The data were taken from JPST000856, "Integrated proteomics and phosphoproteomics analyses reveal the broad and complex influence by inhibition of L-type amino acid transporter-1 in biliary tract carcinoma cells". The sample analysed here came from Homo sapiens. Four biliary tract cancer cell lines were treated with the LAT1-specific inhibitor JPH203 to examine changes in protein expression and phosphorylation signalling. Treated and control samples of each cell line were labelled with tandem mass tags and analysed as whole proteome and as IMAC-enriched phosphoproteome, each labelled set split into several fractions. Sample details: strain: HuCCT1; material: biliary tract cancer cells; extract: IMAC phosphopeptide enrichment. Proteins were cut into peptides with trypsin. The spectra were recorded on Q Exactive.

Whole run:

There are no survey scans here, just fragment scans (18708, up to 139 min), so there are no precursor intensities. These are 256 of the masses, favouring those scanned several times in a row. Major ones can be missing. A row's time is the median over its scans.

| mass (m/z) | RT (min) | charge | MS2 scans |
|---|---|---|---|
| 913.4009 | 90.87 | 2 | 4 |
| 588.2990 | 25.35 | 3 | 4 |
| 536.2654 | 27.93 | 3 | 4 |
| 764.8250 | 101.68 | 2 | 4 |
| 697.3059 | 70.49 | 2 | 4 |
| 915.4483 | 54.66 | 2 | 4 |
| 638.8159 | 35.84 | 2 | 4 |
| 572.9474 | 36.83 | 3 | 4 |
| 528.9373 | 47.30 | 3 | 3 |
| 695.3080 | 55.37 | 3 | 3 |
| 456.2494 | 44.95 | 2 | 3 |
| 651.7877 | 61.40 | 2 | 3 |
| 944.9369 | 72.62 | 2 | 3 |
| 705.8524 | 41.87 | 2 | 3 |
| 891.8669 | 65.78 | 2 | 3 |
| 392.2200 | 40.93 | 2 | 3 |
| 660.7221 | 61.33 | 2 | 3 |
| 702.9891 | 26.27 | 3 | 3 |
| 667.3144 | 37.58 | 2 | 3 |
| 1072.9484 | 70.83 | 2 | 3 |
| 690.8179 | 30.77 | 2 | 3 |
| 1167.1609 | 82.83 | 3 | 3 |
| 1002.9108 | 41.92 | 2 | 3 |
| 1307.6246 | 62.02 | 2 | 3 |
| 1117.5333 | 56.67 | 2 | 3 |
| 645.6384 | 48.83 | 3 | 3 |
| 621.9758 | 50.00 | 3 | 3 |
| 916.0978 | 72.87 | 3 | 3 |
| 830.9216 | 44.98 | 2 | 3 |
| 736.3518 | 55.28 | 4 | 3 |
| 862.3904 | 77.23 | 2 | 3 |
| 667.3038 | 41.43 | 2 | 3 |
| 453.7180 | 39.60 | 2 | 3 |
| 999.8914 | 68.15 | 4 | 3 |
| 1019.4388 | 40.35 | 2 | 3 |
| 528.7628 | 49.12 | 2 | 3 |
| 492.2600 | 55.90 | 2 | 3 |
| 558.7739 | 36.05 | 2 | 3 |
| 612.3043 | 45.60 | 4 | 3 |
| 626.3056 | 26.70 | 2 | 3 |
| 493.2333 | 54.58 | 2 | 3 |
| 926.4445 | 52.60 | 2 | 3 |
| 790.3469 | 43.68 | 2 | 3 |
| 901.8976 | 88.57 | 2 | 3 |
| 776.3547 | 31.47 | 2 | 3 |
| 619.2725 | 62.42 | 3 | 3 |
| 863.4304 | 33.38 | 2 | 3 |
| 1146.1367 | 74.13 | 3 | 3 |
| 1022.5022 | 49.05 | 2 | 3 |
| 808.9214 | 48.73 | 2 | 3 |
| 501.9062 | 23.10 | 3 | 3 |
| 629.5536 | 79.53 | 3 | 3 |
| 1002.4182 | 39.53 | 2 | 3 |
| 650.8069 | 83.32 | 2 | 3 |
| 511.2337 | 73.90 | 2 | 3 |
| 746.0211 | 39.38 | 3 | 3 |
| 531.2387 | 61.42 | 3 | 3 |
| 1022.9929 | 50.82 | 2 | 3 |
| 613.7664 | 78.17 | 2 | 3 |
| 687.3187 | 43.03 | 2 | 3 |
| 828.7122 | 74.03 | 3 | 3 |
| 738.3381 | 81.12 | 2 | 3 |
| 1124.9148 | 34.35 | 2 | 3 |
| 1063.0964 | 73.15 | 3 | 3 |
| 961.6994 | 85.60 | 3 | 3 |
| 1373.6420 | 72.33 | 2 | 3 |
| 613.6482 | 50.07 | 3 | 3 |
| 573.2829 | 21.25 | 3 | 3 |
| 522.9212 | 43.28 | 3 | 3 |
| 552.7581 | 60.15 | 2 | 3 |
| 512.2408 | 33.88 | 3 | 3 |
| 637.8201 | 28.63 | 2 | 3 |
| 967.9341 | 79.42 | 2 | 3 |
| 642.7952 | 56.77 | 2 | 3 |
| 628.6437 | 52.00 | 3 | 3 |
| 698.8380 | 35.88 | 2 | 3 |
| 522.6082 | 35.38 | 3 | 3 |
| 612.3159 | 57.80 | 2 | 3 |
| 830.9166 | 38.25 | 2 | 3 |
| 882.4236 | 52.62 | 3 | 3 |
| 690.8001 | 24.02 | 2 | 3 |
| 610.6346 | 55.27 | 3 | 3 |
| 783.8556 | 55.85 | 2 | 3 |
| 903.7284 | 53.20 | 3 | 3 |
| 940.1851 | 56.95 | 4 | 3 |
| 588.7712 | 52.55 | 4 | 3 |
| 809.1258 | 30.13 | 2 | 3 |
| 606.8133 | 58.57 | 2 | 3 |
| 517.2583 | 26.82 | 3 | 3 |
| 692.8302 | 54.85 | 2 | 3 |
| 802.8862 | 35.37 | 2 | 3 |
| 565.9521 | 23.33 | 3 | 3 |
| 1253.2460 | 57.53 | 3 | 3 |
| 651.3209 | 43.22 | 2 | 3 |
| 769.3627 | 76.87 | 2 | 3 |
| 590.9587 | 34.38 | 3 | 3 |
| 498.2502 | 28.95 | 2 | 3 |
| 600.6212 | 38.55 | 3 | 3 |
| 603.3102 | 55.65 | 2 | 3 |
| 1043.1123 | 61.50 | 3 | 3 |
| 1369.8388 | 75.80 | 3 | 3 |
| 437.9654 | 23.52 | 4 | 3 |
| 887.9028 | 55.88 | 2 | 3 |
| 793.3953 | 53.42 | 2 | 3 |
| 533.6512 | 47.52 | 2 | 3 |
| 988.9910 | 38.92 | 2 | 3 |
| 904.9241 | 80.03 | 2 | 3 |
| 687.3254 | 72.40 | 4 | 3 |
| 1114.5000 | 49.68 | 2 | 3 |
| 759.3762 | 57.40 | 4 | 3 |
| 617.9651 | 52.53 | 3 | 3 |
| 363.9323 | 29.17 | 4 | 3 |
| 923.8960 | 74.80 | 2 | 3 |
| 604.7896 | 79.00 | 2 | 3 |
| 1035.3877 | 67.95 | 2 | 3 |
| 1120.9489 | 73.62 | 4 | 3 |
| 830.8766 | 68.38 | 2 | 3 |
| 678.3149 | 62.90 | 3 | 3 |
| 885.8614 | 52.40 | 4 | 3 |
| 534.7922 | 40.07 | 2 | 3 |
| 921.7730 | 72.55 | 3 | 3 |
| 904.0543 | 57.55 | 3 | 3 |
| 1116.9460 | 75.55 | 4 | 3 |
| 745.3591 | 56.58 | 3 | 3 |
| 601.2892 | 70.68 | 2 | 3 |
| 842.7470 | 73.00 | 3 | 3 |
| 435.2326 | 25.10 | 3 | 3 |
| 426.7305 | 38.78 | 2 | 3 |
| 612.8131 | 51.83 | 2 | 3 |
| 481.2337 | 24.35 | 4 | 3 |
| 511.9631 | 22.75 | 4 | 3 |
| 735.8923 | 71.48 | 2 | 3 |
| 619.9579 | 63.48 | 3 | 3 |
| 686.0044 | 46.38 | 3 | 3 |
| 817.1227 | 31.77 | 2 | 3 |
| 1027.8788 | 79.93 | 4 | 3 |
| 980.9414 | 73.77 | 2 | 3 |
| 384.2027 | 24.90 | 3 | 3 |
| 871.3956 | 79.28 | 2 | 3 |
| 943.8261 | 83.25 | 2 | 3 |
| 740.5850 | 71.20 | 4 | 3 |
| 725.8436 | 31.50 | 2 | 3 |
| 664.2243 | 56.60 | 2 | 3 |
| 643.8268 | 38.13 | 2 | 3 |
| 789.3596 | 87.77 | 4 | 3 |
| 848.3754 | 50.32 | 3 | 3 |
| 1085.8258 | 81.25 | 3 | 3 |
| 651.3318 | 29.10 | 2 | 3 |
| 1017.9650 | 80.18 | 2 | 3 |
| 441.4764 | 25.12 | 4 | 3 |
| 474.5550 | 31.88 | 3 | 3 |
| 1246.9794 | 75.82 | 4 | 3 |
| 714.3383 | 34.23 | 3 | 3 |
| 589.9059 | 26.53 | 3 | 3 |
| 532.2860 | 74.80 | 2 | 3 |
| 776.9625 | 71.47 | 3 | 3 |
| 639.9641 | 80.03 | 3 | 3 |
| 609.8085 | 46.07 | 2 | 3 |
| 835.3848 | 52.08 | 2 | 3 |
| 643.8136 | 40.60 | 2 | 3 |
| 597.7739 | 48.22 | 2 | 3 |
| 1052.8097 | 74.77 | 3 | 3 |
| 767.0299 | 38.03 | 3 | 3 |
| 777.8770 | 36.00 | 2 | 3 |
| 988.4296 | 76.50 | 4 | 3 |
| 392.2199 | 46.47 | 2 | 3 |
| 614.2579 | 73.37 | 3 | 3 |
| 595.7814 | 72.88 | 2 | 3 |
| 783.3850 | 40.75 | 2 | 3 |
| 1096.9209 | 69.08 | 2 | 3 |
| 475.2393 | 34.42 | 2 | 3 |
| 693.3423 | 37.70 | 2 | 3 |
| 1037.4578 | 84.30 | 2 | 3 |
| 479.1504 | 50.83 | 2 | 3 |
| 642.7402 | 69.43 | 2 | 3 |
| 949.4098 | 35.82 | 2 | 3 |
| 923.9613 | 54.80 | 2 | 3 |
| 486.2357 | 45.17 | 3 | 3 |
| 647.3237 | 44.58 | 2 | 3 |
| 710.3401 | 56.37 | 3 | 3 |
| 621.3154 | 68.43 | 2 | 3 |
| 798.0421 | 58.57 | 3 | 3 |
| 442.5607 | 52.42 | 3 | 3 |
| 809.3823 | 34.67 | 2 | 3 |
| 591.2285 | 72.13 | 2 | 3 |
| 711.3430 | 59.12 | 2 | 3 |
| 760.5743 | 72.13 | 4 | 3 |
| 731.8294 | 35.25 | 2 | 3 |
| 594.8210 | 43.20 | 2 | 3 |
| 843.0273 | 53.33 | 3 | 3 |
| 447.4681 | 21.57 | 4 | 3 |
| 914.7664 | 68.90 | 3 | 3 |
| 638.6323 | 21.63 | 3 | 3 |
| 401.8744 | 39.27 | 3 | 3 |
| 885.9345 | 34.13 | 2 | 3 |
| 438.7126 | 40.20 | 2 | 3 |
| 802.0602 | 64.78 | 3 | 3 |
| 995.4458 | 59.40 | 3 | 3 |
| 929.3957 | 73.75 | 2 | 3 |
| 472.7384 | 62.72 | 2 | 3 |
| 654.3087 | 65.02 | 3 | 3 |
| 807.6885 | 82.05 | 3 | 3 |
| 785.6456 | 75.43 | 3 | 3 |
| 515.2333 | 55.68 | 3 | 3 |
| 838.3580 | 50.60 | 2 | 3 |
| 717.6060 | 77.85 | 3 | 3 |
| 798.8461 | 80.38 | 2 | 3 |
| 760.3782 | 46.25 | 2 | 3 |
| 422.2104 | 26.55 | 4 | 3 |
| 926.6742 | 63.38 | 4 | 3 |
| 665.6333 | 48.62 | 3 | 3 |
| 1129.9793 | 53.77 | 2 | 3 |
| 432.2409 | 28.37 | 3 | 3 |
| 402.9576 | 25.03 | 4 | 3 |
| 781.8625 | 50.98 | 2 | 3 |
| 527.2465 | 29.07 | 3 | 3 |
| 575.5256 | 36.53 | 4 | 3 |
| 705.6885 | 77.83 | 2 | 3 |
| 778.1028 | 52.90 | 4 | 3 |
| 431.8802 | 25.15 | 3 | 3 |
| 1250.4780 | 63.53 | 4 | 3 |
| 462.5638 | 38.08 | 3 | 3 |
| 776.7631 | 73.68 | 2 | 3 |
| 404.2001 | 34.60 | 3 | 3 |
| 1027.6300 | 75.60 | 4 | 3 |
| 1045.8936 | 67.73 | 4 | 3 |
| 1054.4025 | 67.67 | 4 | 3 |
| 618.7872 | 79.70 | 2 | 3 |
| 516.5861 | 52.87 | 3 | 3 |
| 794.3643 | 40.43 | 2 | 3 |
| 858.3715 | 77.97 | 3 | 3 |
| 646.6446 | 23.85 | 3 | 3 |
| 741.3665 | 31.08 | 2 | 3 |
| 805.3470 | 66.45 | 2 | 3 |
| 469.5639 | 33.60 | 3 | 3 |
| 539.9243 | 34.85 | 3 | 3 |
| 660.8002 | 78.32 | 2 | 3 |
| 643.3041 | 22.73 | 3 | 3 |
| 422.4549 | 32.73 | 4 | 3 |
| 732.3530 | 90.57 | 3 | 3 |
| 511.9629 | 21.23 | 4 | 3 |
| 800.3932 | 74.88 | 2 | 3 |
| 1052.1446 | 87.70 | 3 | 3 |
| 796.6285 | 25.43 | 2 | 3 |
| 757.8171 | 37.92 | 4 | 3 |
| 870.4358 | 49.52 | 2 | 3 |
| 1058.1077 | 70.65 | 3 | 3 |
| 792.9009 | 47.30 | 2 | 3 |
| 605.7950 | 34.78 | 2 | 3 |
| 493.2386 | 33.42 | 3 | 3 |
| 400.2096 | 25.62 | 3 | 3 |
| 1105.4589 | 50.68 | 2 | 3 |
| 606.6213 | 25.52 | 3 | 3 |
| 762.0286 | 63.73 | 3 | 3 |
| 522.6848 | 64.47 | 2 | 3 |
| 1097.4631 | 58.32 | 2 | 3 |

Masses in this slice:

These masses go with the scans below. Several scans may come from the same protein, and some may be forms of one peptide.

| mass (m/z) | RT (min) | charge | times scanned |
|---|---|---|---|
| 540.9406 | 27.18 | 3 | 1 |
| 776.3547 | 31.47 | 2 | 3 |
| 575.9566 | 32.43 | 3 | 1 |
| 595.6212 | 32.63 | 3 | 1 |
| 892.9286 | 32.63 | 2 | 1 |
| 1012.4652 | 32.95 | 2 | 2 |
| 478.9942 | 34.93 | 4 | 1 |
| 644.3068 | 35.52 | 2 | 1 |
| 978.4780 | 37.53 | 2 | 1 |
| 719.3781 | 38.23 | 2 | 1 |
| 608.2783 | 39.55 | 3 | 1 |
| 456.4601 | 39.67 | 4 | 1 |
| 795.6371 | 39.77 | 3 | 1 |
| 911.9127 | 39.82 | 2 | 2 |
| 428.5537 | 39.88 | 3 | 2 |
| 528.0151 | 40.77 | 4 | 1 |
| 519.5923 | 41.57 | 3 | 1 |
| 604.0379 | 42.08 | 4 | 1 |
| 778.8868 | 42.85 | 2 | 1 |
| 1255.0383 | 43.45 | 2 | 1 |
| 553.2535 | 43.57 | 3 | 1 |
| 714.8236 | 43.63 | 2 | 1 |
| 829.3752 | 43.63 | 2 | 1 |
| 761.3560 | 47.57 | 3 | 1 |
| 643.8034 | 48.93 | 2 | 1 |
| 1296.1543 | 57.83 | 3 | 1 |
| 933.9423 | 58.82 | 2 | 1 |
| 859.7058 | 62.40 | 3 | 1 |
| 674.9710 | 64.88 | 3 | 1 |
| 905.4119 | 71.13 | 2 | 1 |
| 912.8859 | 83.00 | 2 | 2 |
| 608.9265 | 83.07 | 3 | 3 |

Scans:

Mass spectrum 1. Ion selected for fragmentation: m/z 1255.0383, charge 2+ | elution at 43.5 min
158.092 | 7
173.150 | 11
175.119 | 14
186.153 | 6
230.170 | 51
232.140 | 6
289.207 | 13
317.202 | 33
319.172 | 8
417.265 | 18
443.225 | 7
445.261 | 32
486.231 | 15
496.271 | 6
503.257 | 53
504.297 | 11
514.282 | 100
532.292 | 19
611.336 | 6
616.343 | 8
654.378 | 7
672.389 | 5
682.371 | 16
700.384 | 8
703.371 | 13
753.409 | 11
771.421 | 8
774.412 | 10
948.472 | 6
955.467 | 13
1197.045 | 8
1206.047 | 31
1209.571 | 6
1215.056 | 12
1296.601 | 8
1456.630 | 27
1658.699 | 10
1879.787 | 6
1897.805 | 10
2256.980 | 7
Peptide: (tmt)-SQSPAAS(ph)DC(cam)SSSSSSASLPSSGR
Reliability: medium, 70%
Alternatives: (tmt)-SQS(ph)PAASDC(cam)SSSSSSASLPSSGR - very low, 25%
The peaks do not settle the modification site.
Protein: BAG family molecular chaperone regulator 3 (BAG3, O95817)
Explained peaks for the first candidate:
y1-NH3	158.092
y1	175.119
intact tag	230.170
y2	232.140
a1	289.207
b1	317.202
y3	319.172
a2	417.265
b2	445.261
y5-NH3	486.231
y5	503.257
a3	504.297
b3-H2O	514.282
b3	532.292
b4-H2O	611.336
y6	616.343
a5	672.389
b5-H2O	682.371
b5	700.384
y7	703.371
b6-H2O	753.409
b6	771.421
y8	774.412
y10	948.472
b8-H3PO4	955.467
precursor-H3PO4^2	1206.047
y13	1209.571
y14	1296.601
y15	1456.630

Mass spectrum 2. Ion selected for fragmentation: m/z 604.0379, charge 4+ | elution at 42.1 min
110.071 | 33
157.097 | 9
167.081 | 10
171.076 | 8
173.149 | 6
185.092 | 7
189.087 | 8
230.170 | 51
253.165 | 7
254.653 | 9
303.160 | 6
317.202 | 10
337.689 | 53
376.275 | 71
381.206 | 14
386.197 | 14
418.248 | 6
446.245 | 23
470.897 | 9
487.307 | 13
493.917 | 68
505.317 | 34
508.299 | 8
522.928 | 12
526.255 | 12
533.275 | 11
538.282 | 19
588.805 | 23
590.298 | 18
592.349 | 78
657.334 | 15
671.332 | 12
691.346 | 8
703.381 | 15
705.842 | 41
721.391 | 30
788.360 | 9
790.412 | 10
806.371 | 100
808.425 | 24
Peptide: (tmt)-SESGTDLREHS(ph)PSESEK(tmt)
Reliability: high, 99%
Protein: Transcriptional repressor NF-X1 (NFX1, Q12986)
Explained peaks:
imm H	110.071
internal PS-CO	157.097
internal PS-H2O	167.081
internal PS	185.092
intact tag	230.170
y2^2	253.165
b1	317.202
y1	376.275
a2	418.248
b2	446.245
y2-H2O	487.307
y2	505.317
b3	533.275
b8^2	538.282
b4	590.298
y3	592.349
b10^2	671.332
b5	691.346
y4-H2O	703.381
b11-H3PO4^2	705.842
y4	721.391
b6-H2O	788.360
y5-H2O	790.412
b6	806.371
y5	808.425

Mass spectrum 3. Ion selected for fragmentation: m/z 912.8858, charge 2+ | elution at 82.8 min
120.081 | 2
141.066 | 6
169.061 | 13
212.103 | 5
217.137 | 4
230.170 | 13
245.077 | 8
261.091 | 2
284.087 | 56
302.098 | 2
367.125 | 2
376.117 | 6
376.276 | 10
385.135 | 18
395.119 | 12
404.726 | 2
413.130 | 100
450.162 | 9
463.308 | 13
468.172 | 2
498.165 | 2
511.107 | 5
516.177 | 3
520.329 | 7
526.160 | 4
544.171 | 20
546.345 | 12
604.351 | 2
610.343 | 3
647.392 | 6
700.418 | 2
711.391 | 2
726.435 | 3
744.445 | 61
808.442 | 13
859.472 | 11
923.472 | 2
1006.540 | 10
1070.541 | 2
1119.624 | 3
Peptide: (ac)-S(ph)GDEMIFDPTM(ox)SK(tmt)
Reliability: high, 99%
Protein: Eukaryotic translation initiation factor 2 subunit 2 (EIF2S2, P20042)
Explained peaks:
imm F	120.081
b2-H3PO4	169.061
intact tag	230.170
internal DE	245.077
internal EM	261.091
b3-H3PO4	284.087
internal GDE	302.098
internal DEM	376.117
y1	376.276
b4-H3PO4	413.130
y2	463.308
b4	511.107
b5-H3PO4	544.171
y3-CH4SO	546.345
y3	610.343
y4-CH4SO	647.392
y4	711.391
y5-CH4SO	744.445
y5	808.442
y6-CH4SO	859.472
y6	923.472
y7-CH4SO	1006.540
y7	1070.541
y8-CH4SO	1119.624

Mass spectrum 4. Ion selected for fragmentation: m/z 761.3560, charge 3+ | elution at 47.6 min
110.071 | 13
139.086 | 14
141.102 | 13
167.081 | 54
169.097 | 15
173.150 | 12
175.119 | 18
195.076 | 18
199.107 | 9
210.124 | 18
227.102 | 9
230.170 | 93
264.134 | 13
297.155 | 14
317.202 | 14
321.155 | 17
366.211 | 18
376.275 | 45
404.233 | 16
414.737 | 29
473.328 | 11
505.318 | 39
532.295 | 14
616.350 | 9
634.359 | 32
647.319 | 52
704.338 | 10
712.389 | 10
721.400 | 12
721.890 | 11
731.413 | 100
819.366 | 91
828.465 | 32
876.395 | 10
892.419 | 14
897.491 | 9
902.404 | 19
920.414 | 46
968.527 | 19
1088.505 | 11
Peptide: (tmt)-SSQDGDTPAQAS(ph)PPEEK(tmt)
Reliability: high, 99%
Protein: Rho GTPase-activating protein 27 (ARHGAP27, Q6ZUM4)
Explained peaks:
internal PA-CO	141.102
internal PA	169.097
internal TP	199.107
internal PE	227.102
intact tag	230.170
internal PAQ	297.155
b1	317.202
y4^2	366.211
y1	376.275
b2	404.233
y5^2	414.737
y2	505.318
b3	532.295
y3-H2O	616.350
y3	634.359
b4	647.319
b5	704.338
y4	731.413
b6	819.366
y5	828.465
a7	892.419
y6-H3PO4	897.491
b7-H2O	902.404
b7	920.414
y7-H3PO4	968.527
b9	1088.505

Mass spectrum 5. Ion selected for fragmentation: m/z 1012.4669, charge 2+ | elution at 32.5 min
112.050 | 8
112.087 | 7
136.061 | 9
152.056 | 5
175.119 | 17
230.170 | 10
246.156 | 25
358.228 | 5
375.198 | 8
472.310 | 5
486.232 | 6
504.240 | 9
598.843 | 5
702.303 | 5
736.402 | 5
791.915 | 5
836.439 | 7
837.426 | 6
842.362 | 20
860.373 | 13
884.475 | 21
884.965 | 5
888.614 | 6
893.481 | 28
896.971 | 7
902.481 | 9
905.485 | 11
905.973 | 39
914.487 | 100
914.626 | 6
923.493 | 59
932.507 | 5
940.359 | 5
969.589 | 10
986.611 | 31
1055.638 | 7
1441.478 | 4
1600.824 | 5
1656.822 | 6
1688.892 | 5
Peptide: (tmt)-QRK(tmt)DS(ph)AS(ph)EEEAR
Reliability: high, 99%
Protein: Cell growth-regulating nucleolar protein (LYAR, Q9NX58)
Explained peaks:
imm R-NH3	112.087
y1	175.119
intact tag	230.170
y2	246.156
b1	358.228
y3	375.198
y4-H2O	486.232
y4	504.240
y6-H3PO4	702.303
b4-NH3	969.589
b4	986.611
b5-H3PO4	1055.638

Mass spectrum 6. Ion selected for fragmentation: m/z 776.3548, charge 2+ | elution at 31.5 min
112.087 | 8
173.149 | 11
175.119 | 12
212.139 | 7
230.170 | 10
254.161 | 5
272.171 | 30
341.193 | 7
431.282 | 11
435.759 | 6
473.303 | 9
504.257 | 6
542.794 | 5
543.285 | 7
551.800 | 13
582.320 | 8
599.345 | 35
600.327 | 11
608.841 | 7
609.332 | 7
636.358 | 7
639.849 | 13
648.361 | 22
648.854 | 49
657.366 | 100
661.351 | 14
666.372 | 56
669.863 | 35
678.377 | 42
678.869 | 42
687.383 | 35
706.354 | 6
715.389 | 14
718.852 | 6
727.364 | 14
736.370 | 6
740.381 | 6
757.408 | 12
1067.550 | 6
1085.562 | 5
Peptide: (tmt)-SRGS(ph)PRYS(ph)PR
Reliability: fairly high, 95%
Protein: Serine/arginine-rich splicing factor 1 (SRSF1, Q07955)
Explained peaks:
imm R-NH3	112.087
y1	175.119
intact tag	230.170
y2-H2O	254.161
y2	272.171
y3-H3PO4	341.193
b2	473.303
y4-H3PO4	504.257
b4-H3PO4	599.345
precursor-H3PO4^2	727.364
y6-H3PO4	757.408

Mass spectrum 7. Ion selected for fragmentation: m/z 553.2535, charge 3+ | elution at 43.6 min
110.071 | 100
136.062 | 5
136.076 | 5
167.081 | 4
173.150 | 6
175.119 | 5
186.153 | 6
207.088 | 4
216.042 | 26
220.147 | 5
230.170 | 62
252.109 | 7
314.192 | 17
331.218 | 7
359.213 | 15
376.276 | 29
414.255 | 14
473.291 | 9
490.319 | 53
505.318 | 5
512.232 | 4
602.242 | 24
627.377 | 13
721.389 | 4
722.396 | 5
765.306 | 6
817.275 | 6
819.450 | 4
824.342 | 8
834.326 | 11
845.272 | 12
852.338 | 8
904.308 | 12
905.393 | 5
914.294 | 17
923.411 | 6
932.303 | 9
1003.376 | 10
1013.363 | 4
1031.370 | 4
Peptide: (tmt)-EY(ph)Y(ph)SVHNK(tmt)
Reliability: medium, 80%
Alternatives: (tmt)-EY(ph)YS(ph)VHNK(tmt) - very low, 20%
The peaks do not settle the modification site.
Protein: Hepatocyte growth factor receptor (MET, P08581)
Explained peaks for the first candidate:
imm H	110.071
imm Y	136.076
imm Y(ph)	216.042
intact tag	230.170
internal HN	252.109
y3^2	314.192
a1	331.218
b1	359.213
y1	376.276
y2-NH3	473.291
y2	490.319
b2	602.242
y3	627.377
a3	817.275
b3	845.272
a4	904.308
b4-H2O	914.294
b4	932.303
a5	1003.376
b5-H2O	1013.363
b5	1031.370

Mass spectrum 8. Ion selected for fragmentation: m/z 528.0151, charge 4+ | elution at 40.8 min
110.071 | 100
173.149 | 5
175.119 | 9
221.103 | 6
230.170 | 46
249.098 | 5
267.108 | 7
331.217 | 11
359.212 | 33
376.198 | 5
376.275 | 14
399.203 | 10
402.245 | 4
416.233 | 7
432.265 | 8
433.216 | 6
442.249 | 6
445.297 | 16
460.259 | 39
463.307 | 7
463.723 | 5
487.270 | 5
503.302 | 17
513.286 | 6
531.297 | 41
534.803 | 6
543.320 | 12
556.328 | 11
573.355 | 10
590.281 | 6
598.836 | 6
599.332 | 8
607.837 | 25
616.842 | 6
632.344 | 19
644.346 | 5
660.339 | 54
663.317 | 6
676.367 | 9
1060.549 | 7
Peptide: (tmt)-ETAEHENRELQS(ph)K(tmt)
Reliability: high, 99%
Protein: Equilibrative nucleobase transporter 1 (SLC43A3, Q8NBI5)
Explained peaks:
imm H	110.071
intact tag	230.170
internal EH-H2O	249.098
internal EH	267.108
a1	331.217
b1	359.212
y1	376.275
b5^2	399.203
a2	432.265
b2-H2O	442.249
y2-H3PO4	445.297
b2	460.259
b6^2	463.723
a3	503.302
b3-H2O	513.286
b3	531.297
y7-H3PO4^2	543.320
y3-H3PO4	573.355
b8-NH3^2	590.281
y8-H3PO4^2	607.837
a4	632.344
b4	660.339
b9^2	663.317
y9-H3PO4^2	676.367

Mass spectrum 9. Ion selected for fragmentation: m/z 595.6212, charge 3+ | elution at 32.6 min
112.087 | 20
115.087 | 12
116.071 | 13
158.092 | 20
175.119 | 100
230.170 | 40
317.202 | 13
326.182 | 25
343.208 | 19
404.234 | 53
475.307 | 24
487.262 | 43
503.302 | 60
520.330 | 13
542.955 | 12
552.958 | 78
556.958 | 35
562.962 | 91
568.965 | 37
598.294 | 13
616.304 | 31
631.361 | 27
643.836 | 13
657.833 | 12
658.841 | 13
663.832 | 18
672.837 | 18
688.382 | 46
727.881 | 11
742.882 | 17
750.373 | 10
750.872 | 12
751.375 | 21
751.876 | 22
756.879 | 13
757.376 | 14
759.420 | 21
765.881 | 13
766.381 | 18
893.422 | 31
Peptide: (tmt)-SSVQGASS(ph)REGSPAR
Reliability: low, 55%
Alternatives: (tmt)-SSVQGAS(ph)SREGSPAR - low, 40%
The peaks do not settle the modification site.
Protein: BAG family molecular chaperone regulator 3 (BAG3, O95817)
Explained peaks for the first candidate:
imm R-NH3	112.087
y1-NH3	158.092
y1	175.119
intact tag	230.170
b1	317.202
y3-NH3	326.182
y3	343.208
b2	404.234
a3	475.307
y5	487.262
b3	503.302
precursor-H3PO4^3	562.962
y6-H2O	598.294
y6	616.304
b4	631.361
b12-H3PO4^2	672.837
b5	688.382
b14-H3PO4^2	756.879
b14-H3PO4^2 M+1	757.376
b6	759.420

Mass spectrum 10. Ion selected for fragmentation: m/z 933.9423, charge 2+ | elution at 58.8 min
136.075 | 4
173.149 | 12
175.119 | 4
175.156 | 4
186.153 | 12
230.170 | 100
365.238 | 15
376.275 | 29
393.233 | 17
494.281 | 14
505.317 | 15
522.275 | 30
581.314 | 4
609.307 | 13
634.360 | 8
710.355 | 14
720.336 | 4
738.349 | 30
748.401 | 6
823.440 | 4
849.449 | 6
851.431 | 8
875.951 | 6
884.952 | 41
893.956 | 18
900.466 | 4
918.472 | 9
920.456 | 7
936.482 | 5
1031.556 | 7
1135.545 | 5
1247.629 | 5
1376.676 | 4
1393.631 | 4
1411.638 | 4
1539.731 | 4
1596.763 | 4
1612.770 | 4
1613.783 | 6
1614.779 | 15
Peptide: (tmt)-YES(ph)Q(deam)LSTNEEK(tmt)
Reliability: fairly high, 90%
Protein: Zinc transporter ZIP6 (SLC39A6, Q13433)
Explained peaks:
imm Y	136.075
intact tag	230.170
a1	365.238
y1	376.275
b1	393.233
a2	494.281
y2	505.317
b2	522.275
y3	634.360
b4-H3PO4	720.336
y4	748.401
y5	849.449
precursor-H3PO4^2	884.952
y6-H2O	918.472
b6-H3PO4	920.456
y6	936.482
y7-H2O	1031.556
b8-H3PO4	1135.545
y9-H3PO4	1247.629
y10-H3PO4	1376.676
b10-H3PO4	1393.631

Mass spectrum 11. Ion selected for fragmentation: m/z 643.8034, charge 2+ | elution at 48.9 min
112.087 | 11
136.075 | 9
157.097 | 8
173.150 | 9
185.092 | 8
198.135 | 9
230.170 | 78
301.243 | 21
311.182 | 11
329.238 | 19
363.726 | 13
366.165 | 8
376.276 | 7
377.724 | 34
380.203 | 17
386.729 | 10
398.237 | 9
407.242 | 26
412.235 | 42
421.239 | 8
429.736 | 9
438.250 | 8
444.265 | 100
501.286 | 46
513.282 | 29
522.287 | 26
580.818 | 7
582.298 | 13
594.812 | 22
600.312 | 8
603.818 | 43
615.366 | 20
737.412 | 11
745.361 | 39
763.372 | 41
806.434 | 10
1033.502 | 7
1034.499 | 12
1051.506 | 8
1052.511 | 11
Peptide: (tmt)-VDGPRS(ph)PSY
Reliability: fairly high, 85%
Alternatives: (tmt)-VDGPRSPSY(ph) - very low, 10%
The peaks do not settle the modification site.
Protein: Serine/arginine-rich splicing factor 1 (SRSF1, Q07955)
Explained peaks for the first candidate:
imm R-NH3	112.087
imm Y	136.075
internal PS-CO	157.097
internal PS	185.092
intact tag	230.170
a1	301.243
internal GPR	311.182
b1	329.238
y3	366.165
b5^2	377.724
b6-H3PO4^2	412.235
b2	444.265
b3	501.286
precursor-H3PO4^2	594.812
b5-NH3	737.412
y7-H3PO4	745.361

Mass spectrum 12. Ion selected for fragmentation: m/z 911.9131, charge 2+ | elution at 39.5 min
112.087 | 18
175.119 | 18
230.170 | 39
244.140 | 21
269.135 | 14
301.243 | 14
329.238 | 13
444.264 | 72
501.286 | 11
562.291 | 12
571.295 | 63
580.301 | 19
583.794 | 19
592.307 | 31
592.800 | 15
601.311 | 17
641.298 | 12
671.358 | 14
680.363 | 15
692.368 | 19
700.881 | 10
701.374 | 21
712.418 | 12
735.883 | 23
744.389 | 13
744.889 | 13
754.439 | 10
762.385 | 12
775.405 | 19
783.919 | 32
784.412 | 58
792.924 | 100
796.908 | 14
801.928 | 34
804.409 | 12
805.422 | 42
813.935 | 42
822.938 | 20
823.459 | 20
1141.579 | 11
Relative to scan 11, the neutral mass is about 536.22 Da heavier. The peaks in common include that scan's b1, b2 and b3.
Peptide: (tmt)-VDGPRS(ph)PSYGRS(ph)R
Reliability: medium, 75%
Alternatives: (tmt)-VDGPRS(ph)PS(ph)YGRSR - very low, 20%
The peaks do not settle the modification site.
Protein: Serine/arginine-rich splicing factor 1 (SRSF1, Q07955)
Explained peaks for the first candidate:
imm R-NH3	112.087
y1	175.119
intact tag	230.170
y2-H3PO4	244.140
a1	301.243
b1	329.238
b2	444.264
b3	501.286
y11-H3PO4^2	641.298
b11-H3PO4^2	692.368
b5	754.439
y7-H3PO4	804.409
b6-H3PO4	823.459

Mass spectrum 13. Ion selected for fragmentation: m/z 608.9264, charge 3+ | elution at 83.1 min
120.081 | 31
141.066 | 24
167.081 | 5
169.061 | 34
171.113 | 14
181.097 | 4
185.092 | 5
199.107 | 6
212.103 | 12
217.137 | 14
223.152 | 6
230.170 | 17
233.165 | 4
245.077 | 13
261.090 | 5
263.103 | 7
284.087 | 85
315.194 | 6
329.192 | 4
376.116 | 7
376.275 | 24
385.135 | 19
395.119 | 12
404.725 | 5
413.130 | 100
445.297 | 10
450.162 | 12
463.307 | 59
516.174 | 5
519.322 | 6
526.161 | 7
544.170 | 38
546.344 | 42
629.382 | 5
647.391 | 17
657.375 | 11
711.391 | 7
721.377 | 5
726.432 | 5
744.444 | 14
The same neutral mass as scan 3, at another charge and at about the same time. The peaks in common include that scan's y1, y2 and y4.
Peptide: (ac)-S(ph)GDEMIFDPTM(ox)SK(tmt)
Reliability: high, 99%
Protein: Eukaryotic translation initiation factor 2 subunit 2 (EIF2S2, P20042)
Explained peaks:
imm F	120.081
b2-H3PO4	169.061
internal PT-CO	171.113
internal PT-H2O	181.097
internal PT	199.107
y2-H2O^2	223.152
intact tag	230.170
internal DE	245.077
internal EM	261.090
internal FD	263.103
b3-H3PO4	284.087
internal DEM	376.116
y1	376.275
y5^2	404.725
b4-H3PO4	413.130
y2-H2O	445.297
y2	463.307
b5-H3PO4	544.170
y3-CH4SO	546.344
y4-CH4SO	647.391
y4	711.391
y5-CH4SO	744.444

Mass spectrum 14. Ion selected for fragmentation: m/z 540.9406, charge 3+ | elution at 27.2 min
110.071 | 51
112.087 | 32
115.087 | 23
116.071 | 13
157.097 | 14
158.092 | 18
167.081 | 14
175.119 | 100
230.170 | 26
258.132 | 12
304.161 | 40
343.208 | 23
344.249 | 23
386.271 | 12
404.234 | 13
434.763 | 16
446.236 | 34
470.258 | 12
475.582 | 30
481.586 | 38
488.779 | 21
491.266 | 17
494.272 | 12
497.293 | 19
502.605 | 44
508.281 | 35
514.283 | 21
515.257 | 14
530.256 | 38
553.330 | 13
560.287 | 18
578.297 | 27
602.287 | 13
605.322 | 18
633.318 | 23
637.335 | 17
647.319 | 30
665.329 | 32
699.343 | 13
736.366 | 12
Peptide: (tmt)-RPSPSRT(ph)PEER
Reliability: medium, 75%
Alternatives: (tmt)-RPS(ph)PSRTPEER - very low, 5%; (tmt)-RPSPS(ph)RTPEER - very low, 5%
The peaks do not settle the modification site.
Protein: Nuclear factor related to kappa-B-binding protein (NFRKB, Q6P4R8)
Explained peaks for the first candidate:
imm R-NH3	112.087
y1-NH3	158.092
y1	175.119
intact tag	230.170
y2	304.161
b1	386.271
b7-H3PO4^2	497.293
precursor-H3PO4^3	508.281
y4	530.256
b3-NH3	553.330

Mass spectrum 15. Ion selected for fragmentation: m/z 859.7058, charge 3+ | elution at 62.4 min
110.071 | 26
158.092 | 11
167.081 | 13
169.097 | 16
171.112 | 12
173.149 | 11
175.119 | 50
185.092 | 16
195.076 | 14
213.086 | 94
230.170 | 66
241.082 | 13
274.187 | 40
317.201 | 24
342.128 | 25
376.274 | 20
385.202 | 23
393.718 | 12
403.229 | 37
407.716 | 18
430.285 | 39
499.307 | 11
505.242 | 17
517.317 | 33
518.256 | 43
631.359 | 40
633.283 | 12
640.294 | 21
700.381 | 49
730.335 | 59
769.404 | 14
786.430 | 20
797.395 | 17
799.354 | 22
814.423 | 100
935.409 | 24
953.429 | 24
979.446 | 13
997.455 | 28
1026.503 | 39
Peptide: (tmt)-SLSNS(ph)NPDISGTPTS(ph)PDDEVR
Reliability: fairly high, 95%
Protein: Dedicator of cytokinesis protein 7 (DOCK7, Q96N67)
Explained peaks:
y1-NH3	158.092
y1	175.119
internal PD-CO	185.092
internal PD	213.086
intact tag	230.170
y2	274.187
b1	317.201
y3	403.229
b2	430.285
b3-H2O	499.307
b3	517.317
y4	518.256
b4	631.359
y5	633.283
b5-H3PO4	700.381
y6	730.335
y7-H3PO4	799.354
b6-H3PO4	814.423
y9-H3PO4	997.455
b8-H3PO4	1026.503

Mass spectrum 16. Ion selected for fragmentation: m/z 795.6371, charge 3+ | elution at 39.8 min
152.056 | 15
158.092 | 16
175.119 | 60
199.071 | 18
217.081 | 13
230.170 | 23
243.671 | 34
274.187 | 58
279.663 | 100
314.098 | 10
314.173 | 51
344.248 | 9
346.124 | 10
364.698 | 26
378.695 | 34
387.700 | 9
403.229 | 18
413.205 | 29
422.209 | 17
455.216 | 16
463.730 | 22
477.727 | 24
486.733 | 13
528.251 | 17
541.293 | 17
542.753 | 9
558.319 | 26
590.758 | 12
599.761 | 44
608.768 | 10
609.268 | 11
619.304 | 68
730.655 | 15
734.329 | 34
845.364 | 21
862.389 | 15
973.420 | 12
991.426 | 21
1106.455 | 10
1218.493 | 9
Peptide: (tmt)-RGDS(ph)ES(ph)EEDEQDSEEVR
Reliability: high, 99%
Protein: Splicing factor C9orf78 (C9orf78, Q9NZ63)
Explained peaks:
y1-NH3	158.092
y1	175.119
internal SE-H2O	199.071
internal SE	217.081
intact tag	230.170
y2	274.187
b3^2	279.663
b4-H3PO4^2	314.173
internal SEE	346.124
b5-H3PO4^2	378.695
y3	403.229
b3-NH3	541.293
b3	558.319
y5	619.304
y6	734.329
y7-NH3	845.364
y7	862.389
y8-H2O	973.420
y8	991.426
y9	1106.455

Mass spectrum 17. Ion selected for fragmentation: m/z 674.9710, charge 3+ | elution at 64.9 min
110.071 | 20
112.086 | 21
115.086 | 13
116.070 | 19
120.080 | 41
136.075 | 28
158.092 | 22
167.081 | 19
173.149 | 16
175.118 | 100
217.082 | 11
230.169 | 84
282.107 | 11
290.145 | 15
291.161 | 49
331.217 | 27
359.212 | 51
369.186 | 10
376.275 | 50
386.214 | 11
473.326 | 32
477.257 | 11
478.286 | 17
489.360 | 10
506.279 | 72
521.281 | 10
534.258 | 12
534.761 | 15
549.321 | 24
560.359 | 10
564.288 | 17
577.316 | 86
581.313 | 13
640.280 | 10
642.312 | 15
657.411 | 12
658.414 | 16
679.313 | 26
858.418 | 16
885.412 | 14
Peptide: (tmt)-EFAPS(ph)DEELDSYRR
Reliability: high, 99%
Protein: Sperm-associated antigen 7 (SPAG7, O75391)
Explained peaks:
imm R-NH3	112.086
imm F	120.080
imm Y	136.075
y1-NH3	158.092
y1	175.118
intact tag	230.169
y4^2	291.161
y2	331.217
b1	359.212
y3-NH3	477.257
a2	478.286
b2	506.279
y8^2	534.258
y8^2 M+1	534.761
a3	549.321
y4-NH3	564.288
b3	577.316
y4	581.313
precursor-H3PO4^3	642.312
y5-NH3	679.313
b6-H3PO4	858.418

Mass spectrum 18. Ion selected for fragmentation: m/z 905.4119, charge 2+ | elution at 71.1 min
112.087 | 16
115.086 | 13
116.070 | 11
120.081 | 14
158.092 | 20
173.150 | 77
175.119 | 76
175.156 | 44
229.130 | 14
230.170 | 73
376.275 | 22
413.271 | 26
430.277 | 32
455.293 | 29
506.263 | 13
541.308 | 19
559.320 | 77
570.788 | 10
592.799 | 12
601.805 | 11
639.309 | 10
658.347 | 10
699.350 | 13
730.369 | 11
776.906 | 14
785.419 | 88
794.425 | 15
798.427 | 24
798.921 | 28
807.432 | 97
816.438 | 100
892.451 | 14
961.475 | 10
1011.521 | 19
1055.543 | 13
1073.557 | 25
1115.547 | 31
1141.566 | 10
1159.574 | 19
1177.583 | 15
Peptide: (tmt)-S(ph)RPTS(ph)FADELAAR
Reliability: fairly high, 95%
Alternatives: (tmt)-S(ph)RPT(ph)SFADELAAR - very low, 5%
The peaks do not settle the modification site.
Protein: WASH complex subunit 2A (WASHC2A, Q641Q2) (or a close relative)
Explained peaks for the first candidate:
imm R-NH3	112.087
imm F	120.081
y1-NH3	158.092
y1	175.119
y2-NH3	229.130
intact tag	230.170
y4	430.277
b2-H3PO4	455.293
y5-H2O	541.308
y5	559.320
y12-H3PO4^2	658.347
y8	892.451
y9-H3PO4	961.475
y11-H3PO4	1159.574

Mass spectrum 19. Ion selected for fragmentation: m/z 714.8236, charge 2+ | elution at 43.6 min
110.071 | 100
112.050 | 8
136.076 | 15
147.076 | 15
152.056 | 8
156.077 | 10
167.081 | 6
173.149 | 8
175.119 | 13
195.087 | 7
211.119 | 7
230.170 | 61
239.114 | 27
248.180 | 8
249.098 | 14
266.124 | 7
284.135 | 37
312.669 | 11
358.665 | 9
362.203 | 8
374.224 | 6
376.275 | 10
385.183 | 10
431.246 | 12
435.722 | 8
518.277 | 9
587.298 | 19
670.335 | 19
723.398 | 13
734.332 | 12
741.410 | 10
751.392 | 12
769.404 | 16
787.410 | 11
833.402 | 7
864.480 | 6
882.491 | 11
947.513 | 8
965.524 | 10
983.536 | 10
Peptide: (tmt)-GSGSS(ph)M(ox)VLTHQ
Reliability: high, 98%
Protein: Isoform 2 of Glucose-6-phosphate exchanger SLC37A2 (SLC37A2, Q8TED4-2)
Explained peaks:
imm H	110.071
y1	147.076
intact tag	230.170
y2-H2O	266.124
y2	284.135
b2	374.224
y3	385.183
b3	431.246
b4	518.277
b5-H3PO4	587.298
b6-H3PO4	734.332
b7-H3PO4	833.402

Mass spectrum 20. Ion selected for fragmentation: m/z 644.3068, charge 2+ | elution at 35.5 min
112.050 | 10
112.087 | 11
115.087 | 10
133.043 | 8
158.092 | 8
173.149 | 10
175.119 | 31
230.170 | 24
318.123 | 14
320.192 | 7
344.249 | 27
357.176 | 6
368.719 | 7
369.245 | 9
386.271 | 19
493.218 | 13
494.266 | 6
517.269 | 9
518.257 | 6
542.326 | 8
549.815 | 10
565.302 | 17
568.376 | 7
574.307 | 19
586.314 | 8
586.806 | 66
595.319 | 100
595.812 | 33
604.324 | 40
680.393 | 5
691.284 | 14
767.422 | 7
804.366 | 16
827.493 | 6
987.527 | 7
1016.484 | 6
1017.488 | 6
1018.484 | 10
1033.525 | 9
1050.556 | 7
Peptide: (tmt)-RLS(ph)ESAC(cam)R
Reliability: high, 98%
Protein: Son of sevenless homolog 1 (SOS1, Q07889)
Explained peaks:
imm R-NH3	112.087
imm C(cam)	133.043
y1-NH3	158.092
y1	175.119
intact tag	230.170
y2-NH3	318.123
b1	386.271
y4	493.218
b3-H3PO4	568.376
precursor-H3PO4^2	595.319
y6-H3PO4	691.284
y7-H3PO4	804.366

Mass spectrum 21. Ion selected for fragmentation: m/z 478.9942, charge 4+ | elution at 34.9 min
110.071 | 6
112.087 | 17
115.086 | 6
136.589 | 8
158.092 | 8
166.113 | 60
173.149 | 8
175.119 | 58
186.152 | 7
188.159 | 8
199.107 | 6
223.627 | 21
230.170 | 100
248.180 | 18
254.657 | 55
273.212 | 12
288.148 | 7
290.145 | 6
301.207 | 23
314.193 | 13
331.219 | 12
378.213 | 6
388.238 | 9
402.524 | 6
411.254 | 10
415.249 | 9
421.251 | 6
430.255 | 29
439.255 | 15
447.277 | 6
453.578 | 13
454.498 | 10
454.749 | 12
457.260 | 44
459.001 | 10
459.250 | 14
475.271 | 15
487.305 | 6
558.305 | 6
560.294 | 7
Peptide: (tmt)-ASS(ph)PEK(tmt)AEEDRR
Reliability: high, 98%
Protein: EH domain-binding protein 1-like protein 1 (EHBP1L1, Q8N3D4)
Explained peaks:
imm R-NH3	112.087
y1-NH3	158.092
y2^2	166.113
y1	175.119
y3^2	223.627
intact tag	230.170
a1	273.212
y4^2	288.148
b1	301.207
y2-NH3	314.193
y2	331.219
y7^3	378.213
b2	388.238
y9^3	453.578
precursor-H3PO4^4	454.498
precursor-H3PO4^4 M+1	454.749
b3-H3PO4	457.260
internal EK(tmt)	487.305
y7-NH3^2	558.305

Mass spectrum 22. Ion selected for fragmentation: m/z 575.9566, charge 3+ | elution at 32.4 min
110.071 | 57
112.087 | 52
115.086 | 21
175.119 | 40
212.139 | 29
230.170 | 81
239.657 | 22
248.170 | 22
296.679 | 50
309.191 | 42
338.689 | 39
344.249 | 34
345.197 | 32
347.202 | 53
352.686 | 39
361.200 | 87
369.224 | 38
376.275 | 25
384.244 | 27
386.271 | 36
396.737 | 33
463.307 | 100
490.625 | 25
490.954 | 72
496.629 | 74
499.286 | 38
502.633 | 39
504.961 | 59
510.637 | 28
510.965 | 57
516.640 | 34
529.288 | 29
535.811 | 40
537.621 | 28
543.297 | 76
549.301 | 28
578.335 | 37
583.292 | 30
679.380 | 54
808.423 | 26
Peptide: (tmt)-RHS(ph)EVETDSK(tmt)
Reliability: fairly high, 95%
Protein: Cell growth-regulating nucleolar protein (LYAR, Q9NX58)
Explained peaks:
imm H	110.071
imm R-NH3	112.087
intact tag	230.170
b3-H3PO4^2	296.679
b4-H3PO4^2	361.200
y1	376.275
b1	386.271
y2	463.307
precursor-H3PO4^3	543.297
y3	578.335
b8-H3PO4^2	583.292
y4	679.380
y5	808.423

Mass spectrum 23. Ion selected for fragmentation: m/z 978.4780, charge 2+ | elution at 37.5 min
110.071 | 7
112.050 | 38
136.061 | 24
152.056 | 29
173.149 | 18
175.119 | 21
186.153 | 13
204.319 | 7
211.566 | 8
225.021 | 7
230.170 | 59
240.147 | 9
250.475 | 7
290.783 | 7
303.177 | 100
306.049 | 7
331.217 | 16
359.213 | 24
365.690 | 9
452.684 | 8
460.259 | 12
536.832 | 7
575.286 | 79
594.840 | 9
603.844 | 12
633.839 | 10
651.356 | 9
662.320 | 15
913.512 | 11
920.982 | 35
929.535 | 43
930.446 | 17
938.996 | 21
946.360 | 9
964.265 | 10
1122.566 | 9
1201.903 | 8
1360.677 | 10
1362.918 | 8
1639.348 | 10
Peptide: (tmt)-ETDSPST(ph)PGK(tmt)DQR
Reliability: medium, 75%
Alternatives: (tmt)-ETDSPS(ph)TPGK(tmt)DQR - very low, 20%
The peaks do not settle the modification site.
Protein: Retinoic acid-induced protein 1 (RAI1, Q7Z5J4)
Explained peaks for the first candidate:
y1	175.119
intact tag	230.170
y2	303.177
a1	331.217
b1	359.213
b2	460.259
b3	575.286
b4	662.320
y6	929.535

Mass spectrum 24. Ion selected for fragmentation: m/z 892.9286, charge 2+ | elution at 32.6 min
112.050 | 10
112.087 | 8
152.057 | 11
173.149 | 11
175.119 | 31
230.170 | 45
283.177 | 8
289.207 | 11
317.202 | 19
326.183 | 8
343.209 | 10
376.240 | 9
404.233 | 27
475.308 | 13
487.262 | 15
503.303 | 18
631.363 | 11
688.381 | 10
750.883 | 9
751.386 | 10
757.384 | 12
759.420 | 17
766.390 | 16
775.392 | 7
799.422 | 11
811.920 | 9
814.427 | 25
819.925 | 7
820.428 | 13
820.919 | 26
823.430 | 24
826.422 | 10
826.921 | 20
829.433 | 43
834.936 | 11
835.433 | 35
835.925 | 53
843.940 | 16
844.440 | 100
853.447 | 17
Peptide: (tmt)-SSVQGASS(ph)REGSPAR
Reliability: low, 45%
Alternatives: (tmt)-SSVQGAS(ph)SREGSPAR - low, 45%; (tmt)-SSVQGASSREGS(ph)PAR - very low, 5%
The peaks do not settle the modification site.
Protein: BAG family molecular chaperone regulator 3 (BAG3, O95817)
Explained peaks for the first candidate:
imm R-NH3	112.087
y1	175.119
intact tag	230.170
a1	289.207
b1	317.202
y3-NH3	326.183
y3	343.209
a2	376.240
b2	404.233
a3	475.308
y5	487.262
b3	503.303
b4	631.363
b5	688.381
b6	759.420
b7-NH3	829.433
precursor-H3PO4^2	843.940

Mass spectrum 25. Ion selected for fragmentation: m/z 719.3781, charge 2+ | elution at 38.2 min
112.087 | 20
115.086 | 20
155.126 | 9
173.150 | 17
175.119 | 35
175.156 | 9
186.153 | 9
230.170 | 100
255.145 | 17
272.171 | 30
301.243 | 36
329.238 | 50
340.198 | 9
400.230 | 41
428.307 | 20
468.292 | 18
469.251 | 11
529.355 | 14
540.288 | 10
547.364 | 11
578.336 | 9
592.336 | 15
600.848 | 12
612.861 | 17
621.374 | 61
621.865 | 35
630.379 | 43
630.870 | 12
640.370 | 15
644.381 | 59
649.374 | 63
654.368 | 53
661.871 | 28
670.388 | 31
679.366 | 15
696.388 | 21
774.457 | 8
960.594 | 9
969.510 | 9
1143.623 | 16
Peptide: (tmt)-VVTNARS(ph)PGAR isolated at M+1
Reliability: medium, 65%
Protein: Scaffold attachment factor B1 (SAFB, Q15424) (or a close relative), if the peptide is right
Explained peaks:
imm R-NH3	112.087
y1	175.119
intact tag	230.170
a1	301.243
b1	329.238
y4	400.230
b2	428.307
y5-H3PO4	469.251
b3	529.355
y7-H3PO4	696.388

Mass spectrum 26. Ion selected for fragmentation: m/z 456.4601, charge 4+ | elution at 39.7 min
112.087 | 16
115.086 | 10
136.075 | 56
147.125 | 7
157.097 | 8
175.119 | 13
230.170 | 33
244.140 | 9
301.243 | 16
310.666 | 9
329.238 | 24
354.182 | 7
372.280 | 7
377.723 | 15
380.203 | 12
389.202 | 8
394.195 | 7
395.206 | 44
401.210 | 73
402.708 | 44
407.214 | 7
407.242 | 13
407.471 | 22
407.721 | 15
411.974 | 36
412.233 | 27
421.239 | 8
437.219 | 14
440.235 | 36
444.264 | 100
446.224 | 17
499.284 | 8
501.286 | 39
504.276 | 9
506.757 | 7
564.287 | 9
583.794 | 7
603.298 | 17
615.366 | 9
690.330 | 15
Compared with scan 11, the neutral mass is about 536.22 Da heavier. Recurring here: scan 11's b1, b2, b3 and b5^2.
Peptide: (tmt)-VDGPRS(ph)PSYGRS(ph)R
Reliability: fairly high, 95%
Protein: Serine/arginine-rich splicing factor 1 (SRSF1, Q07955)
Explained peaks:
imm R-NH3	112.087
imm Y	136.075
y1	175.119
intact tag	230.170
y2-H3PO4	244.140
a1	301.243
y5-H3PO4^2	310.666
b1	329.238
y6-H3PO4^2	354.182
b5^2	377.723
y7-H3PO4^2	402.708
b6-H3PO4^2	412.233
b2	444.264
b3	501.286
b8-H3PO4^2	504.276

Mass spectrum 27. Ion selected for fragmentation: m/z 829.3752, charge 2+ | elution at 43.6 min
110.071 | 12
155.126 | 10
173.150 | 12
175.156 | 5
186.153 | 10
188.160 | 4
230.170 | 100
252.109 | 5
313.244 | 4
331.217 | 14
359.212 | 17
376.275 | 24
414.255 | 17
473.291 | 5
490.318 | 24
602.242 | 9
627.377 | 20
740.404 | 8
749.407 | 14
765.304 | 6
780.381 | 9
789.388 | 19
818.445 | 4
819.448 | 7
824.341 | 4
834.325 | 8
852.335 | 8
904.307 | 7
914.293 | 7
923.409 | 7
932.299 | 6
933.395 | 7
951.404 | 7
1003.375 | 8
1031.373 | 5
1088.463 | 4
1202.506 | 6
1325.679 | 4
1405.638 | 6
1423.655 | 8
Peptide: (tmt)-EY(ph)YS(ph)VHNK(tmt)
Reliability: fairly high, 95%
Protein: Hepatocyte growth factor receptor (MET, P08581)
Explained peaks:
imm H	110.071
intact tag	230.170
a1	331.217
b1	359.212
y1	376.275
y2-NH3	473.291
y2	490.318
b2	602.242
y3	627.377
b3	765.304
precursor-H3PO4^2	780.381
b4-H3PO4	834.325
a4	904.307
b4-H2O	914.293
b4	932.299
b5-H3PO4	933.395
a5	1003.375
b5	1031.373

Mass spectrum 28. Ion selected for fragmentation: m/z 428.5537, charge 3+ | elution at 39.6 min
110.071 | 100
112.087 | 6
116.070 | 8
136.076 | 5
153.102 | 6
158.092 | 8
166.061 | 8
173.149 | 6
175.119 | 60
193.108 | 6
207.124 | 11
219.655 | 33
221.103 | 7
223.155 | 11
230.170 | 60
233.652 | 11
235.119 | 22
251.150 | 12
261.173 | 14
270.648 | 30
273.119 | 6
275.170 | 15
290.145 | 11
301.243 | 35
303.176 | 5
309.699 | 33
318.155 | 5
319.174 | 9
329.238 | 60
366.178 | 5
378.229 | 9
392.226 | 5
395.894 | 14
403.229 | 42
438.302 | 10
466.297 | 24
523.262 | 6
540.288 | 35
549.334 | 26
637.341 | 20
Peptide: (tmt)-VHT(ph)PHLDR
Reliability: high, 99%
Protein: Hepatocyte growth factor receptor (MET, P08581)
Explained peaks:
imm H	110.071
imm R-NH3	112.087
y1-NH3	158.092
y1	175.119
internal PH-CO	207.124
internal HL-CO	223.155
intact tag	230.170
b2^2	233.652
internal PH	235.119
internal HL	251.150
y4^2	270.648
y2-NH3	273.119
b3-H3PO4^2	275.170
y2	290.145
a1	301.243
y5^2	319.174
b1	329.238
internal HLD	366.178
b5-H3PO4^2	392.226
precursor-H3PO4^3	395.894
y3	403.229
a2	438.302
b2	466.297
y4-NH3	523.262
y4	540.288
b3-H3PO4	549.334
y5	637.341

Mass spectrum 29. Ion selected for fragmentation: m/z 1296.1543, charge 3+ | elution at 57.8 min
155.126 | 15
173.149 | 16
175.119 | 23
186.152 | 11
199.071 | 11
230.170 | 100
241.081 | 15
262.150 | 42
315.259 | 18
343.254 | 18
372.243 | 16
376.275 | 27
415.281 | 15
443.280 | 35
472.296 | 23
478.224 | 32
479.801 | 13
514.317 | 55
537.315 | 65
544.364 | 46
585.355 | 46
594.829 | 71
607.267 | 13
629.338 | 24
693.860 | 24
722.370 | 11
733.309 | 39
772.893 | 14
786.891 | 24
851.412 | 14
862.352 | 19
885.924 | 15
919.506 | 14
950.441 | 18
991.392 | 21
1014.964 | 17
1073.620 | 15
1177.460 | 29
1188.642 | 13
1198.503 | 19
Peptide: no peptide assigned

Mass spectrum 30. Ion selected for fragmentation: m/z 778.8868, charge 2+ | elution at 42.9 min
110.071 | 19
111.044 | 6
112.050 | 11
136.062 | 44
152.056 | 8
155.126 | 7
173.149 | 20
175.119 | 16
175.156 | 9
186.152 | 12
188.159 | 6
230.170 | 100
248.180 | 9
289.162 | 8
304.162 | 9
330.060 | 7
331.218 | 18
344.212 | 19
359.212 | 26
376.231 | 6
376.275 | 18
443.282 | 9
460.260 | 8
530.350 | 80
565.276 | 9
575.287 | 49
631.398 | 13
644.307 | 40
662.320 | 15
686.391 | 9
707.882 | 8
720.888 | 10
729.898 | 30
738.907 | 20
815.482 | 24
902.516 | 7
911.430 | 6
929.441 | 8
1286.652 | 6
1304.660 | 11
Peptide: (tmt)-ETDS(ph)PSTPGK(tmt)
Reliability: medium, 80%
Alternatives: (tmt)-ETDSPS(ph)TPGK(tmt) - very low, 15%
The peaks do not settle the modification site.
Protein: Retinoic acid-induced protein 1 (RAI1, Q7Z5J4)
Explained peaks for the first candidate:
intact tag	230.170
a1	331.218
b1	359.212
y1	376.275
b2	460.260
y3	530.350
b3	575.287
y4	631.398
b4-H3PO4	644.307
precursor-H3PO4^2	729.898
y6	815.482
b7-H3PO4	929.441

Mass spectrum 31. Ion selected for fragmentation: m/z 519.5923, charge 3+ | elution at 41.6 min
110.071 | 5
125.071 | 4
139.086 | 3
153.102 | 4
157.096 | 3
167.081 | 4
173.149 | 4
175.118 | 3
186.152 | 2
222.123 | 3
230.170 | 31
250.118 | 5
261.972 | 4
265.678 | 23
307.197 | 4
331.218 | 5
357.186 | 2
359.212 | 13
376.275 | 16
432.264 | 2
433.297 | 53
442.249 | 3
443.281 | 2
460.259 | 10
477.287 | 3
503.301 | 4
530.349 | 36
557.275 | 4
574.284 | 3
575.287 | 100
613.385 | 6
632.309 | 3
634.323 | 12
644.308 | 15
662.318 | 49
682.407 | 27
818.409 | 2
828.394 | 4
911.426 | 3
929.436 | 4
Peptide: (tmt)-ETDSPST(ph)PGK(tmt)
Reliability: fairly high, 95%
Protein: Retinoic acid-induced protein 1 (RAI1, Q7Z5J4)
Explained peaks:
intact tag	230.170
y3^2	265.678
y4-H3PO4^2	307.197
a1	331.218
b1	359.212
y1	376.275
a2	432.264
y2	433.297
b2-H2O	442.249
b2	460.259
y3	530.349
b3-H2O	557.275
b3	575.287
y4-H3PO4	613.385
a4	634.323
b4-H2O	644.308
b4	662.318
b6-H2O	828.394
b7-H3PO4	929.436

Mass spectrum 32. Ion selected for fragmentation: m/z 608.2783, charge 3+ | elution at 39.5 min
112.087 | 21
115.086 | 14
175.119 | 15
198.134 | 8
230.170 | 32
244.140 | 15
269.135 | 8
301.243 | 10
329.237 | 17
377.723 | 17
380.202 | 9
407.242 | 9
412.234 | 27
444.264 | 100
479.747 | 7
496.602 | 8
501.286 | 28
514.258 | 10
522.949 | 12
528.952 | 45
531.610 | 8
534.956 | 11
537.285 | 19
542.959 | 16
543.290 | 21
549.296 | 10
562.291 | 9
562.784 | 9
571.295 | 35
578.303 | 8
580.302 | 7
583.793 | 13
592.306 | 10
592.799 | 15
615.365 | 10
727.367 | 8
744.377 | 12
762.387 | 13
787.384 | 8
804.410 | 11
Same neutral mass as scan 26, in a different charge state and at about the same time. Recurring here: scan 26's b1, b2, b3, b5^2 and y1.
Peptide: (tmt)-VDGPRS(ph)PSYGRS(ph)R
Reliability: medium, 80%
Alternatives: (tmt)-VDGPRS(ph)PS(ph)YGRSR - very low, 15%
The peaks do not settle the modification site.
Protein: Serine/arginine-rich splicing factor 1 (SRSF1, Q07955)
Explained peaks for the first candidate:
imm R-NH3	112.087
y1	175.119
intact tag	230.170
y2-H3PO4	244.140
a1	301.243
b1	329.237
b5^2	377.723
b6-H3PO4^2	412.234
b2	444.264
b3	501.286
y7-H3PO4	804.410

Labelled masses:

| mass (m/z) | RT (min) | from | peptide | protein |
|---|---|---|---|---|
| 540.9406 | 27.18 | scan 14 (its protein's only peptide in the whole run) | (tmt)-RPSPSRT(ph)PEER (site uncertain) | NFRKB (rests on one peptide) |
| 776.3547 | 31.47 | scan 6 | (tmt)-SRGS(ph)PRYS(ph)PR | SRSF1 |
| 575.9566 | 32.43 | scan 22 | (tmt)-RHS(ph)EVETDSK(tmt) | LYAR |
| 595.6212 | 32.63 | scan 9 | (tmt)-SSVQGASS(ph)REGSPAR (site uncertain) | BAG3 |
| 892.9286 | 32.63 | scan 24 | (tmt)-SSVQGASS(ph)REGSPAR (site uncertain) | BAG3 |
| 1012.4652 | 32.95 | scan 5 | (tmt)-QRK(tmt)DS(ph)AS(ph)EEEAR | LYAR |
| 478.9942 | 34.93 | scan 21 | (tmt)-ASS(ph)PEK(tmt)AEEDRR | EHBP1L1 |
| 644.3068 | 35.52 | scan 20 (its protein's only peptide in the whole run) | (tmt)-RLS(ph)ESAC(cam)R | SOS1 (rests on one peptide) |
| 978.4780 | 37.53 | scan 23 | (tmt)-ETDSPST(ph)PGK(tmt)DQR (site uncertain) | RAI1 |
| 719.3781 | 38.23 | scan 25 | (tmt)-VVTNARS(ph)PGAR isolated at M+1 (uncertain) | SAFB (or a close relative), if the peptide is right |
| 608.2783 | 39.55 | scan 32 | (tmt)-VDGPRS(ph)PSYGRS(ph)R (site uncertain) | SRSF1 |
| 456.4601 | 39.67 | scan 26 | (tmt)-VDGPRS(ph)PSYGRS(ph)R | SRSF1 |
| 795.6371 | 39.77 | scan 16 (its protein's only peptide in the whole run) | (tmt)-RGDS(ph)ES(ph)EEDEQDSEEVR | C9orf78 (rests on one peptide) |
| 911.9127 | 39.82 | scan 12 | (tmt)-VDGPRS(ph)PSYGRS(ph)R (site uncertain) | SRSF1 |
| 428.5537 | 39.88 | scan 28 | (tmt)-VHT(ph)PHLDR | MET |
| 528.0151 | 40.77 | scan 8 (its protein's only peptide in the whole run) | (tmt)-ETAEHENRELQS(ph)K(tmt) | SLC43A3 (rests on one peptide) |
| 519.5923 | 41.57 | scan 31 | (tmt)-ETDSPST(ph)PGK(tmt) | RAI1 |
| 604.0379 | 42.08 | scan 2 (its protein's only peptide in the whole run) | (tmt)-SESGTDLREHS(ph)PSESEK(tmt) | NFX1 (rests on one peptide) |
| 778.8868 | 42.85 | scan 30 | (tmt)-ETDS(ph)PSTPGK(tmt) (site uncertain) | RAI1 |
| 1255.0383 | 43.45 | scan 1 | (tmt)-SQSPAAS(ph)DC(cam)SSSSSSASLPSSGR (site uncertain) | BAG3 |
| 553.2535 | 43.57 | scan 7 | (tmt)-EY(ph)Y(ph)SVHNK(tmt) (site uncertain) | MET |
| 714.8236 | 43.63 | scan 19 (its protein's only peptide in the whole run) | (tmt)-GSGSS(ph)M(ox)VLTHQ | SLC37A2 (rests on one peptide) |
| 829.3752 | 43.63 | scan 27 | (tmt)-EY(ph)YS(ph)VHNK(tmt) | MET |
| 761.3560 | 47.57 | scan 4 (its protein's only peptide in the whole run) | (tmt)-SSQDGDTPAQAS(ph)PPEEK(tmt) | ARHGAP27 (rests on one peptide) |
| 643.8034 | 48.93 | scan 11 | (tmt)-VDGPRS(ph)PSY (site uncertain) | SRSF1 |
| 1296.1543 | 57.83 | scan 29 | unknown | - |
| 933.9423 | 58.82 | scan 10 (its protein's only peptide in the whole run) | (tmt)-YES(ph)Q(deam)LSTNEEK(tmt) | SLC39A6 (rests on one peptide) |
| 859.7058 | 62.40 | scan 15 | (tmt)-SLSNS(ph)NPDISGTPTS(ph)PDDEVR | DOCK7 |
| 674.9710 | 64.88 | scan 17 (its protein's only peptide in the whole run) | (tmt)-EFAPS(ph)DEELDSYRR | SPAG7 (rests on one peptide) |
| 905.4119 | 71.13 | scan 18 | (tmt)-S(ph)RPTS(ph)FADELAAR (site uncertain) | WASHC2A (or a close relative) |
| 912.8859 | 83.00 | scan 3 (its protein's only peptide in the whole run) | (ac)-S(ph)GDEMIFDPTM(ox)SK(tmt) | EIF2S2 (rests on one peptide) |
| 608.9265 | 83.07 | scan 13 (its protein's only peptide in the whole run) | (ac)-S(ph)GDEMIFDPTM(ox)SK(tmt) | EIF2S2 (rests on one peptide) |

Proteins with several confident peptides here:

- Scans 1, 9 and 24: 2 peptides of BAG family molecular chaperone regulator 3 (BAG3, O95817). These scans cover residues 171-193 and 268-282 of its 575 residues.
- Scans 5 and 22: 2 peptides of Cell growth-regulating nucleolar protein (LYAR, Q9NX58). These scans cover residues 254-265 and 274-283 of its 379 residues.
- Scans 6, 11, 12, 26 and 32: 3 peptides of Serine/arginine-rich splicing factor 1 (SRSF1, Q07955). These scans cover residues 194-206 and 231-240 of its 248 residues.
- Scans 7, 27 and 28: 2 peptides of Hepatocyte growth factor receptor (MET, P08581). These scans cover residues 975-982 and 1233-1240 of its 1390 residues.
- Scans 23, 30 and 31: 2 peptides of Retinoic acid-induced protein 1 (RAI1, Q7Z5J4). These scans cover residues 1130-1142 of its 1906 residues.